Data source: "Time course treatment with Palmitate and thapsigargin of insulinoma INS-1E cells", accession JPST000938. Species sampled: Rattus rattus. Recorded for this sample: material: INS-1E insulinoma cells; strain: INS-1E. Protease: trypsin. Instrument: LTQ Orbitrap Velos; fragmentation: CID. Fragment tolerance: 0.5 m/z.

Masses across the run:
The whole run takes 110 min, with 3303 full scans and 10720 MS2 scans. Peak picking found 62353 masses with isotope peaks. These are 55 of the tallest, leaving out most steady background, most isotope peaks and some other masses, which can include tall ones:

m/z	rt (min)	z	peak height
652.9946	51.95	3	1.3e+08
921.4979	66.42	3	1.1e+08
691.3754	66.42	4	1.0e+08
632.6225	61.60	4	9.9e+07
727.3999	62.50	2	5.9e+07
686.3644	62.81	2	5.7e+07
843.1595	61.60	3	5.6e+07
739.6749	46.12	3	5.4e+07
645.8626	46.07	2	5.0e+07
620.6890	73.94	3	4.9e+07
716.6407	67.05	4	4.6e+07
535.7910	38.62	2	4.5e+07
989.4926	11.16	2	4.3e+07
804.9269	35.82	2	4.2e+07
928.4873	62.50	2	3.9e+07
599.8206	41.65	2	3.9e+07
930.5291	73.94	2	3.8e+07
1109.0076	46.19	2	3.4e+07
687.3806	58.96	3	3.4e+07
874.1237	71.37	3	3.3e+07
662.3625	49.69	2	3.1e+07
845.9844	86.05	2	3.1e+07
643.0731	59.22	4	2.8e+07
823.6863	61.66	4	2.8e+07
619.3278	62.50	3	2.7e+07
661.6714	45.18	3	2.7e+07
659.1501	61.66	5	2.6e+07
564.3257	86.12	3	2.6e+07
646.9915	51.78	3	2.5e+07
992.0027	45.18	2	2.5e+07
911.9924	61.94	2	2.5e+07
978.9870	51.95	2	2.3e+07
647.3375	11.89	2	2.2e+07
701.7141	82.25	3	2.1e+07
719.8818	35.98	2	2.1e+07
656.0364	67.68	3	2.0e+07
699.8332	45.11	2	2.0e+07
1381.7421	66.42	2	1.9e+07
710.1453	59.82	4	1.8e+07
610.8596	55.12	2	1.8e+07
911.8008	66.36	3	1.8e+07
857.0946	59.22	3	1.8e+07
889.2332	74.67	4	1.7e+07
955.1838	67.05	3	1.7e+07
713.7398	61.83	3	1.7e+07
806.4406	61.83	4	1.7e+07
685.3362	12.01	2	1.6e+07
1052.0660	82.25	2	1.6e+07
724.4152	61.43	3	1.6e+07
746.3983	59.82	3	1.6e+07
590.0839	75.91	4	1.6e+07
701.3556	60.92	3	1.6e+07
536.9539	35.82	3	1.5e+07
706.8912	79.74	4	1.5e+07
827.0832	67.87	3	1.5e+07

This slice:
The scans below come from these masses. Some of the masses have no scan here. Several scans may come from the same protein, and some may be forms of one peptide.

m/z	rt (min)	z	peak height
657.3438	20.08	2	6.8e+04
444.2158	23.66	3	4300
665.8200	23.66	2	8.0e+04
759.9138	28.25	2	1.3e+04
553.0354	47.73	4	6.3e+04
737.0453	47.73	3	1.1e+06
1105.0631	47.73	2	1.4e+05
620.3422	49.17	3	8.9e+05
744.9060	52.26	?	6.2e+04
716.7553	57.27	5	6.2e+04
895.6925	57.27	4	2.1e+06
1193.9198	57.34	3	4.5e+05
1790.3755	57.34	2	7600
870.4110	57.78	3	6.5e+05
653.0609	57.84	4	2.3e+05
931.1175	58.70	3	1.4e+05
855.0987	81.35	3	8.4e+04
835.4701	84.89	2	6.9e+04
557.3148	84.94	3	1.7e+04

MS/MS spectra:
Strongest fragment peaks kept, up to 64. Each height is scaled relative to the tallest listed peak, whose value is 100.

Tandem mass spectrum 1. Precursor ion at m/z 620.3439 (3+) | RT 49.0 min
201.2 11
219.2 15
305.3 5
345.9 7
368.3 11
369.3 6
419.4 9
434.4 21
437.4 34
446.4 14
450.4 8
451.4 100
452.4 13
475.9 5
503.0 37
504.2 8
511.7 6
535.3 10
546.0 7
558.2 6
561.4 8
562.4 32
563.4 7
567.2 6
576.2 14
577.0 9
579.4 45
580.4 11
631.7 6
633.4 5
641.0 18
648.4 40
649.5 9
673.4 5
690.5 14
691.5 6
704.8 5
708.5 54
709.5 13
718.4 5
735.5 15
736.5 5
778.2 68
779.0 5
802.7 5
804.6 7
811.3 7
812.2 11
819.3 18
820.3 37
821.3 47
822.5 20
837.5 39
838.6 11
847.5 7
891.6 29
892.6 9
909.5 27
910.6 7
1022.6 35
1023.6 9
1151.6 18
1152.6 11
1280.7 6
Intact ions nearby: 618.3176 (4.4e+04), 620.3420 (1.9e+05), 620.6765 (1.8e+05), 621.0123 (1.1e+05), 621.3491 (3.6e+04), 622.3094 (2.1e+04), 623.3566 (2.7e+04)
Ions assigned: 368.3 is b(4)++, 419.4 is y(4)++, 434.4 is b(1), 446.4 is b(6)-H2O++, 451.4 is y(1), 452.4 is y(1) isotope, 475.9 is y(5)++, 503.0 is b(7)-H2O++, 535.3 is b(2), 561.4 is y(2)-H2O, 562.4 is y(2)-NH3 or y(7)++, 576.2 is b(8)++, 579.4 is y(2), 580.4 is y(2) isotope, 641.0 is b(9)++, 648.4 is b(3), 649.5 is b(3) isotope, 690.5 is y(3)-H2O, 708.5 is y(3), 709.5 is y(3) isotope, 735.5 is b(4), 736.5 is b(4) isotope, 804.6 is b(5)-H2O, 837.5 is y(4), 838.6 is y(4) isotope, 891.6 is b(6)-H2O, 892.6 is b(6)-H2O isotope, 909.5 is b(6), 910.6 is b(6) isotope, 1022.6 is b(7), 1023.6 is b(7) isotope, 1151.6 is b(8), 1152.6 is b(8) isotope, 1280.7 is b(9)
ID: [iTRAQ8plex]-ETLSSSLEEQK[iTRAQ8plex]
Assignment confidence: 99%
Source protein: Thyroid hormone receptor interactor 11 (Trip11, A0A8I5ZKA2, Rattus norvegicus)

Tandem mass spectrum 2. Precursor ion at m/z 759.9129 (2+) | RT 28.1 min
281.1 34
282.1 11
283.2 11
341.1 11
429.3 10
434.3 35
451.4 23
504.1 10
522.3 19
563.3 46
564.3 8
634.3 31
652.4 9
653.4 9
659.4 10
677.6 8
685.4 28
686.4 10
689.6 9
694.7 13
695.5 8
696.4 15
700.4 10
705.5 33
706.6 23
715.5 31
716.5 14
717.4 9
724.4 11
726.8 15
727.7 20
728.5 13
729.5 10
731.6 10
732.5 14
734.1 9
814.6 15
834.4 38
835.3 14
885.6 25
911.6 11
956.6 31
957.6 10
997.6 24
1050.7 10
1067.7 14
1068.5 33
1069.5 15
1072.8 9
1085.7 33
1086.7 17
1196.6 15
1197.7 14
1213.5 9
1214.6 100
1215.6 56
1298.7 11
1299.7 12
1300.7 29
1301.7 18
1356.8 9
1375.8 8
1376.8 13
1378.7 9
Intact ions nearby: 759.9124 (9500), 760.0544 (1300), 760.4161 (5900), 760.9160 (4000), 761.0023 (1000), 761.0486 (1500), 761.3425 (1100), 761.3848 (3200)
Ions assigned: 434.3 is b(1), 451.4 is y(1), 522.3 is y(2), 563.3 is b(2), 564.3 is b(2) isotope, 634.3 is b(3), 685.4 is y(3), 686.4 is y(3) isotope, 705.5 is b(4), 814.6 is y(4), 834.4 is b(5), 835.3 is b(5) isotope, 885.6 is y(5), 956.6 is y(6), 957.6 is y(6) isotope, 997.6 is b(6), 1068.5 is b(7), 1069.5 is b(7) isotope, 1085.7 is y(7), 1086.7 is y(7) isotope
ID: [iTRAQ8plex]-EEAAEYAK[iTRAQ8plex]
Assignment confidence: 99%
Source protein: Small ribosomal subunit protein eS6 (Rps6, P62755, Rattus norvegicus)

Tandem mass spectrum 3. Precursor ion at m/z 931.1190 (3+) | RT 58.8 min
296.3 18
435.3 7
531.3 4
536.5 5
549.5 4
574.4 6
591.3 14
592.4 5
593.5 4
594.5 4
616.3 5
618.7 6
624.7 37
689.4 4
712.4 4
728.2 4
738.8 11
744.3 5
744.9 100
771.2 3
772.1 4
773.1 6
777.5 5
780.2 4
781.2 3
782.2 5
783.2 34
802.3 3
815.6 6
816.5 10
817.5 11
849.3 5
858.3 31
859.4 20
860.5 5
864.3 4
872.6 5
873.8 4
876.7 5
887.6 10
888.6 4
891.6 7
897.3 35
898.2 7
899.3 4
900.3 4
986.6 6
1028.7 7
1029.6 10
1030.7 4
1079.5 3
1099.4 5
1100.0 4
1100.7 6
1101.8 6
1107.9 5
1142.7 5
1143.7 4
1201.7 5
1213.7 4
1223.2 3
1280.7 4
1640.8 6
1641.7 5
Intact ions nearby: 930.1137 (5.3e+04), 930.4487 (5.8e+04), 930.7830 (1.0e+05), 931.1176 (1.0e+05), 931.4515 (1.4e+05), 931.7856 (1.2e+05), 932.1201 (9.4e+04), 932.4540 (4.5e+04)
Ions assigned: none made
ID: no peptide assigned

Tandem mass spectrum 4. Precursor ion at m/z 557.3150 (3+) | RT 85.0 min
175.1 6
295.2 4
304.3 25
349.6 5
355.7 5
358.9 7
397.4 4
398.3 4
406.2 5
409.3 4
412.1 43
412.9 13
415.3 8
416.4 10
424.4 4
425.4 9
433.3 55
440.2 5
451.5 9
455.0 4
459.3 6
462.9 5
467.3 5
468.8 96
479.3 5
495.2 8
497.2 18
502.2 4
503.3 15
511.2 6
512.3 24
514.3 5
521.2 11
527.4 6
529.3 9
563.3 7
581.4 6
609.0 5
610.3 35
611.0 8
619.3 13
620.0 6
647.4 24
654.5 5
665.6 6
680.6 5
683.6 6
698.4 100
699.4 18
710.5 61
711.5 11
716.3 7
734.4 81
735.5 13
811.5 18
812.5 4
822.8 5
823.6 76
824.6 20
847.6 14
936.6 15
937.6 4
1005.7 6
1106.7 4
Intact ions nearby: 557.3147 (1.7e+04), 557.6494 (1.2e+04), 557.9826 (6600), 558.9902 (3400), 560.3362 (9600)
Ions assigned: 175.1 is y(1), 304.3 is y(2), 424.4 is y(7)++, 433.3 is y(3), 440.2 is a(1), 468.8 is b(5)++, 503.3 is b(6)-H2O++, 512.3 is b(6)++, 529.3 is y(4)-NH3, 581.4 is b(2), 610.3 is b(8)-H2O++, 619.3 is b(8)++, 647.4 is y(5), 710.5 is b(3), 711.5 is b(3) isotope, 734.4 is y(6), 735.5 is y(6) isotope, 823.6 is b(4), 824.6 is b(4) isotope, 847.6 is y(7), 936.6 is b(5), 937.6 is b(5) isotope, 1005.7 is b(6)-H2O, 1106.7 is b(7)-H2O
ID: [iTRAQ8plex]-YLELISTIEER
Assignment confidence: 99%
Source protein: Intraflagellar transport protein 122 homolog (Ift122, A0ABK0LHF1, Rattus norvegicus)

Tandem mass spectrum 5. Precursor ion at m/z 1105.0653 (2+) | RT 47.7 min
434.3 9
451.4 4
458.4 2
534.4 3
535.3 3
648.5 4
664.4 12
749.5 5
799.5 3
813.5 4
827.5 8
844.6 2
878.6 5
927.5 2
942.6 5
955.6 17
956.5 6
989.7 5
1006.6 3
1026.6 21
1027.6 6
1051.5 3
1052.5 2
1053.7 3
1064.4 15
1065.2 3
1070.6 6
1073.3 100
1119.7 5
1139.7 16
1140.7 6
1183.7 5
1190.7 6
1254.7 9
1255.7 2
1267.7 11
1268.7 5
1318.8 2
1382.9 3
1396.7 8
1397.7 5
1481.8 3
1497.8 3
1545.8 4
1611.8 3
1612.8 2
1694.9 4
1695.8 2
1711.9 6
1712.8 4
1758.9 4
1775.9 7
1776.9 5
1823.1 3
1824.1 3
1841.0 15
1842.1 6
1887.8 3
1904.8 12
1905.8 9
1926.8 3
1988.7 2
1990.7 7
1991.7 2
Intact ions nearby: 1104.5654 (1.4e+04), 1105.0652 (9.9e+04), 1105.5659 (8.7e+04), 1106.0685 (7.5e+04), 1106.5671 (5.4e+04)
Ions assigned: 434.3 is b(1), 451.4 is y(1), 535.3 is b(2), 664.4 is b(3), 799.5 is a(4), 813.5 is y(4), 827.5 is b(4), 927.5 is a(5), 942.6 is y(5), 955.6 is b(5), 956.5 is b(5) isotope, 1026.6 is b(6), 1027.6 is b(6) isotope, 1053.7 is y(6)-NH3, 1070.6 is y(6), 1139.7 is b(7), 1140.7 is b(7) isotope, 1183.7 is y(7), 1254.7 is y(8), 1255.7 is y(8) isotope, 1267.7 is b(8), 1268.7 is b(8) isotope, 1382.9 is y(9), 1396.7 is b(9), 1397.7 is b(9) isotope, 1497.8 is b(10), 1545.8 is y(10), 1611.8 is b(11), 1612.8 is b(11) isotope, 1758.9 is b(12), 1775.9 is y(12), 1776.9 is y(12) isotope
ID: [iTRAQ8plex]-ETEYQALQETNM[Oxidation]K[iTRAQ8plex]
Assignment confidence: 99%
Source protein: Thyroid hormone receptor interactor 11 (Trip11, A0A8I5ZKA2, Rattus norvegicus)

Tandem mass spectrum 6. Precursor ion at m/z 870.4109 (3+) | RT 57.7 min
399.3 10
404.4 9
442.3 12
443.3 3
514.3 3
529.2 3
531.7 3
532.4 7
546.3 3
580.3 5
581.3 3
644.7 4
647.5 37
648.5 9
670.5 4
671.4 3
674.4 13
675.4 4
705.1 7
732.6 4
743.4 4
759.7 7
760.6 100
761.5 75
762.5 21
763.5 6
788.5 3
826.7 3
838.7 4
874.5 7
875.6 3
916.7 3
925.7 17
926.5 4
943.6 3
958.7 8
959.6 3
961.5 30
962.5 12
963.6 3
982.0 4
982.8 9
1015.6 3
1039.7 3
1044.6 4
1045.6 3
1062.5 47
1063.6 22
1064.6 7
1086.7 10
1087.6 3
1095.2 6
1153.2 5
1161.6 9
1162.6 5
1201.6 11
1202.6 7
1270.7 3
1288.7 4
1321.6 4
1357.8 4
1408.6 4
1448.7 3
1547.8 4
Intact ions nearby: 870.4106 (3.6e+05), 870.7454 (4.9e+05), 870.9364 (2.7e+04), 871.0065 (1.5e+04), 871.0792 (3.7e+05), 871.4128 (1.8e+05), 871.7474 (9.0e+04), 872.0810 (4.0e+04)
Ions assigned: 399.3 is y(3), 404.4 is b(1), 514.3 is y(4), 647.5 is b(3), 648.5 is b(3) isotope, 674.4 is y(5), 675.4 is y(5) isotope, 705.1 is y(12)++, 732.6 is a(4), 760.6 is b(4), 874.5 is y(7), 875.6 is y(7) isotope, 925.7 is y(17)++, 943.6 is y(8)-H2O, 958.7 is b(6), 961.5 is y(8), 962.5 is y(8) isotope, 982.0 is y(18)++, 1015.6 is b(7), 1044.6 is y(9)-H2O, 1062.5 is y(9), 1063.6 is y(9) isotope, 1086.7 is b(8), 1087.6 is b(8) isotope, 1161.6 is y(10), 1162.6 is y(10) isotope, 1201.6 is b(9), 1202.6 is b(9) isotope, 1288.7 is b(10), 1321.6 is y(11), 1408.6 is y(12), 1448.7 is b(11), 1547.8 is b(12)
ID: [iTRAQ8plex]-VQDIPTGADSC[Carbamidomethyl]VTSLSC[Carbamidomethyl]DSHR
Assignment confidence: 99%
Source protein: Regulatory associated protein of MTOR, complex 1 (Rptor, D3ZDU2, Rattus norvegicus)

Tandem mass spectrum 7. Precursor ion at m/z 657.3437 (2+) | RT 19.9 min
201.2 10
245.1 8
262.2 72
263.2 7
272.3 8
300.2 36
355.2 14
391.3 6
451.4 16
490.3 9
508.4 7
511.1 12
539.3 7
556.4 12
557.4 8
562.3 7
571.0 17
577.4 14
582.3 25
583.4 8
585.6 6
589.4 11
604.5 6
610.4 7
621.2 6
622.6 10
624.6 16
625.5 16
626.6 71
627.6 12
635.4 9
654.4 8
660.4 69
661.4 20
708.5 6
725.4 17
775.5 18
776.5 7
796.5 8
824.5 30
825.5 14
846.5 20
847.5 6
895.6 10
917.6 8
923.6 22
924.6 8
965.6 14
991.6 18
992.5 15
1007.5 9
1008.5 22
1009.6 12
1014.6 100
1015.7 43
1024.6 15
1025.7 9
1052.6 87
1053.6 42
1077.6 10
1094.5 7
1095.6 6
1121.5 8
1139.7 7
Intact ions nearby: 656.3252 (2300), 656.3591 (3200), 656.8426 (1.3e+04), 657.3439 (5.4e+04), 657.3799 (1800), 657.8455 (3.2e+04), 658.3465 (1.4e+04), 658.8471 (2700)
Ions assigned: 245.1 is y(2)-NH3, 262.2 is y(2), 272.3 is a(2), 300.2 is b(2), 391.3 is y(3), 451.4 is b(4)-NH3, 490.3 is y(4), 539.3 is b(5), 589.4 is y(5), 654.4 is b(6), 660.4 is y(6), 661.4 is y(6) isotope, 708.5 is b(7)-NH3, 725.4 is b(7), 775.5 is y(7), 776.5 is y(7) isotope, 796.5 is a(8), 824.5 is b(8), 825.5 is b(8) isotope, 846.5 is y(8), 847.5 is y(8) isotope, 917.6 is y(9), 923.6 is b(9), 924.6 is b(9) isotope, 1014.6 is y(10), 1015.7 is y(10) isotope, 1024.6 is a(10), 1052.6 is b(10), 1053.6 is b(10) isotope, 1121.5 is b(11)-H2O, 1139.7 is b(11)
ID: [Acetyl]-TRPAADAVVESR
Assignment confidence: 99%
Source protein: tRNA endonuclease ANKZF1 (Ankzf1, A6JVY8, Rattus norvegicus)

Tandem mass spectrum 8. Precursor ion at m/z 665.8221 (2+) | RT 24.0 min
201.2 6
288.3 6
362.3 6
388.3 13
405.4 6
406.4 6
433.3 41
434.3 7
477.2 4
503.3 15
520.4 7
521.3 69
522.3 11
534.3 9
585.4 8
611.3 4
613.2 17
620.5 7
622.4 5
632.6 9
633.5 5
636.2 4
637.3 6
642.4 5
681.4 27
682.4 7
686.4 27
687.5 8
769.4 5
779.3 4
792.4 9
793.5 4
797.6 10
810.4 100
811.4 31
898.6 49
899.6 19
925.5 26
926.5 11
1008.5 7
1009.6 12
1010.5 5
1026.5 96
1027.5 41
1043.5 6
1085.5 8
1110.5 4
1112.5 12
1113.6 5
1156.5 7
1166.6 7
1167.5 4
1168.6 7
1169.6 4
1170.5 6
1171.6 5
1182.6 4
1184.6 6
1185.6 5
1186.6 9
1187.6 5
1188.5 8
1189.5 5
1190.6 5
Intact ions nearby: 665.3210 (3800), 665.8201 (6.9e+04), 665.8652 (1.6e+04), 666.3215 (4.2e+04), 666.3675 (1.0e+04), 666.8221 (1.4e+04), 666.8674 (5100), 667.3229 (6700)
Ions assigned: 406.4 is b(1), 503.3 is b(2)-H2O, 521.3 is b(2), 522.3 is b(2) isotope, 534.3 is y(4), 622.4 is a(3), 681.4 is y(5), 682.4 is y(5) isotope, 769.4 is a(4), 792.4 is y(6)-H2O, 793.5 is y(6)-H2O isotope, 797.6 is b(4), 810.4 is y(6), 811.4 is y(6) isotope, 925.5 is y(7), 926.5 is y(7) isotope, 1085.5 is b(6), 1156.5 is b(7)
ID: [iTRAQ8plex]-TDEFC[Carbamidomethyl]QAR
Assignment confidence: 99%
Source protein: LEM domain nuclear envelope protein 2 (Lemd2, A0ABK0LKT7, Rattus norvegicus)

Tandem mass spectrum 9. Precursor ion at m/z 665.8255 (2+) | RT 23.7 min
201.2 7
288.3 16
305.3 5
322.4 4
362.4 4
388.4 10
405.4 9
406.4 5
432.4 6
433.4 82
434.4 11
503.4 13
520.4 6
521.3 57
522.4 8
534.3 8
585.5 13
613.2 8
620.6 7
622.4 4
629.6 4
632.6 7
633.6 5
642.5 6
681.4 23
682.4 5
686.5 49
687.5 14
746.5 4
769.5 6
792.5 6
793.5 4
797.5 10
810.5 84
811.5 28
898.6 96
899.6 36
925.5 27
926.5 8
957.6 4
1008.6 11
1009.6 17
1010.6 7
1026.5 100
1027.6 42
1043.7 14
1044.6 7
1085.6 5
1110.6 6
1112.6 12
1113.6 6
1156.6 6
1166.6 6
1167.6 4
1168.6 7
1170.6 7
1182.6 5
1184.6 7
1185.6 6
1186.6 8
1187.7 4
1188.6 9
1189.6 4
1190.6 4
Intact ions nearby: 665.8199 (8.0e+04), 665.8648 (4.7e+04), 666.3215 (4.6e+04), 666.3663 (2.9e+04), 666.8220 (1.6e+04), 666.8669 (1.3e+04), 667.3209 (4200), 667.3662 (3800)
The same precursor as scan 8 and at about the same time. Recurring here: that scan's b(2), b(4), b(6), b(7), y(4), y(5), y(6) and y(7).
Ions assigned: 503.4 is b(2)-H2O, 521.3 is b(2), 522.4 is b(2) isotope, 534.3 is y(4), 622.4 is a(3), 681.4 is y(5), 682.4 is y(5) isotope, 769.5 is a(4), 792.5 is y(6)-H2O, 797.5 is b(4), 810.5 is y(6), 811.5 is y(6) isotope, 925.5 is y(7), 926.5 is y(7) isotope, 957.6 is b(5), 1085.6 is b(6), 1156.6 is b(7)
ID: [iTRAQ8plex]-TDEFC[Carbamidomethyl]QAR
Assignment confidence: 90%
Source protein: LEM domain nuclear envelope protein 2 (Lemd2, A0ABK0LKT7, Rattus norvegicus)

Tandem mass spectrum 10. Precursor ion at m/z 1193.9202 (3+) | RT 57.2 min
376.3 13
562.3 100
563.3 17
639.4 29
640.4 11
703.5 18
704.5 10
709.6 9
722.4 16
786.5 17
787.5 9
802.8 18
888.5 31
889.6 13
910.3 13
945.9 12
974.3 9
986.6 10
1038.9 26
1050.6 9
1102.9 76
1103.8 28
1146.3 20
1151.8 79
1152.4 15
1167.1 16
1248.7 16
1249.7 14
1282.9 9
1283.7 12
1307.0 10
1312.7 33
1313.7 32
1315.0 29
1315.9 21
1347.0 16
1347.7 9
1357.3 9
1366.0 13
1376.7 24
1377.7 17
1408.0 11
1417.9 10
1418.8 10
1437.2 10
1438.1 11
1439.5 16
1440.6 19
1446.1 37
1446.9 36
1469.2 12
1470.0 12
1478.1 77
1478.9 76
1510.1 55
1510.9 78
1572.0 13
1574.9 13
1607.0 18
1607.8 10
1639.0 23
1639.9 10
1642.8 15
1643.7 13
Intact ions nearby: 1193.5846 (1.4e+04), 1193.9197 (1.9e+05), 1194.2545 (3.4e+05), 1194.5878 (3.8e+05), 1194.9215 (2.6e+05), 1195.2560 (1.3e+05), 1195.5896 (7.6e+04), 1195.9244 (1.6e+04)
Ions assigned: 376.3 is b(1), 562.3 is b(3), 563.3 is b(3) isotope, 703.5 is y(6), 704.5 is y(6) isotope, 709.6 is b(11)++, 802.8 is b(13)++, 888.5 is b(7), 889.6 is b(7) isotope, 910.3 is b(15)++, 945.9 is y(17)++ or b(16)++, 974.3 is b(17)++, 1038.9 is b(18)++, 1050.6 is y(9), 1102.9 is b(19)++, 1347.0 is y(24)++, 1366.0 is b(24)++, 1376.7 is y(12), 1377.7 is y(12) isotope, 1417.9 is b(11), 1418.8 is b(11) isotope, 1439.5 is b(25)++, 1510.1 is y(28)++
ID: [iTRAQ8plex]-AADGPGDRFIIGESQAGEQPTQTVM[Oxidation]PGQVM[Oxidation]R
Assignment confidence: 98%
Source protein: Gephyrin (Gphn, Q03555, Rattus norvegicus)

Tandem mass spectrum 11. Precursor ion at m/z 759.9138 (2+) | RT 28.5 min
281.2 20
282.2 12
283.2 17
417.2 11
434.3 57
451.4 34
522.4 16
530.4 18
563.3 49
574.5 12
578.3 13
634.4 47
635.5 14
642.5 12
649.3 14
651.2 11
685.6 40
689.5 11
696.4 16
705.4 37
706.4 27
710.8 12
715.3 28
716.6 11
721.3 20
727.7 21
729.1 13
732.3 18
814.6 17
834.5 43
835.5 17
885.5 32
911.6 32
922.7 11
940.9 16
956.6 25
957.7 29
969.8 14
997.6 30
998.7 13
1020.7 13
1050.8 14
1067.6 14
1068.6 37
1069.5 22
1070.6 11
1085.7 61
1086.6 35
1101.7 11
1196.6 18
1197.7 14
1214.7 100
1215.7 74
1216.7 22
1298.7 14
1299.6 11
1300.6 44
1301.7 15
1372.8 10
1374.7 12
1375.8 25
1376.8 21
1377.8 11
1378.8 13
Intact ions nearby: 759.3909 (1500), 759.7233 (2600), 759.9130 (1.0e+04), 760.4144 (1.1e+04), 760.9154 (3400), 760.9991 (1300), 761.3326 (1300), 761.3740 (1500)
Same precursor as scan 2 and at about the same time. Recurring here: that scan's b(7), y(1), y(2), y(3), y(4), y(5), y(6) and y(7).
Ions assigned: 434.3 is b(1), 451.4 is y(1), 522.4 is y(2), 563.3 is b(2), 634.4 is b(3), 635.5 is b(3) isotope, 685.6 is y(3), 705.4 is b(4), 814.6 is y(4), 834.5 is b(5), 835.5 is b(5) isotope, 885.5 is y(5), 956.6 is y(6), 997.6 is b(6), 998.7 is b(6) isotope, 1068.6 is b(7), 1069.5 is b(7) isotope, 1085.7 is y(7), 1086.6 is y(7) isotope
ID: [iTRAQ8plex]-EEAAEYAK[iTRAQ8plex]
Assignment confidence: 99%
Source protein: Small ribosomal subunit protein eS6 (Rps6, P62755, Rattus norvegicus)

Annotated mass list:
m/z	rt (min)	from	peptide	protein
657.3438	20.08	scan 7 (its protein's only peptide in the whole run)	[Acetyl]-TRPAADAVVESR	Ankzf1 (rests on one peptide)
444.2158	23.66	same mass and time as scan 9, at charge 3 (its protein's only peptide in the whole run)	[iTRAQ8plex]-TDEFC[Carbamidomethyl]QAR	Lemd2 (rests on one peptide)
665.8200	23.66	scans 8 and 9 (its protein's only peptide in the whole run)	[iTRAQ8plex]-TDEFC[Carbamidomethyl]QAR	Lemd2 (rests on one peptide)
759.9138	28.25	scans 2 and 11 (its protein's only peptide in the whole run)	[iTRAQ8plex]-EEAAEYAK[iTRAQ8plex]	Rps6 (rests on one peptide)
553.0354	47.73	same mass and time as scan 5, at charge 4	[iTRAQ8plex]-ETEYQALQETNM[Oxidation]K[iTRAQ8plex]	Trip11
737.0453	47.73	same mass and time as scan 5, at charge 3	[iTRAQ8plex]-ETEYQALQETNM[Oxidation]K[iTRAQ8plex]	Trip11
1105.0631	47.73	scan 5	[iTRAQ8plex]-ETEYQALQETNM[Oxidation]K[iTRAQ8plex]	Trip11
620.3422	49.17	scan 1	[iTRAQ8plex]-ETLSSSLEEQK[iTRAQ8plex]	Trip11
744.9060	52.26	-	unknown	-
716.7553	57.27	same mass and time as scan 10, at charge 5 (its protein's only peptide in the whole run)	[iTRAQ8plex]-AADGPGDRFIIGESQAGEQPTQTVM[Oxidation]PGQVM[Oxidation]R	Gphn (rests on one peptide)
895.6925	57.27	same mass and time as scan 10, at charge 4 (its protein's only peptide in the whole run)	[iTRAQ8plex]-AADGPGDRFIIGESQAGEQPTQTVM[Oxidation]PGQVM[Oxidation]R	Gphn (rests on one peptide)
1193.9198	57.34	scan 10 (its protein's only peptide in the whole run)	[iTRAQ8plex]-AADGPGDRFIIGESQAGEQPTQTVM[Oxidation]PGQVM[Oxidation]R	Gphn (rests on one peptide)
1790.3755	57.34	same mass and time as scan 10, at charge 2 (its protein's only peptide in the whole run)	[iTRAQ8plex]-AADGPGDRFIIGESQAGEQPTQTVM[Oxidation]PGQVM[Oxidation]R	Gphn (rests on one peptide)
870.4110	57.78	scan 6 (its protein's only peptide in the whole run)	[iTRAQ8plex]-VQDIPTGADSC[Carbamidomethyl]VTSLSC[Carbamidomethyl]DSHR	Rptor (rests on one peptide)
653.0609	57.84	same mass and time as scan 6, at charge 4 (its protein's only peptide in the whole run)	[iTRAQ8plex]-VQDIPTGADSC[Carbamidomethyl]VTSLSC[Carbamidomethyl]DSHR	Rptor (rests on one peptide)
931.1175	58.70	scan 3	unknown	-
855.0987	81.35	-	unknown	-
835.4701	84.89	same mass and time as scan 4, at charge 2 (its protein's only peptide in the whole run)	[iTRAQ8plex]-YLELISTIEER	Ift122 (rests on one peptide)
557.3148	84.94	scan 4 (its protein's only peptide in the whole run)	[iTRAQ8plex]-YLELISTIEER	Ift122 (rests on one peptide)

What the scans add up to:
- Scans 1 and 5: 2 peptides of Thyroid hormone receptor interactor 11 (Trip11, A0A8I5ZKA2, Rattus norvegicus). These scans cover residues 754-764 and 1436-1448 of its 1914 residues.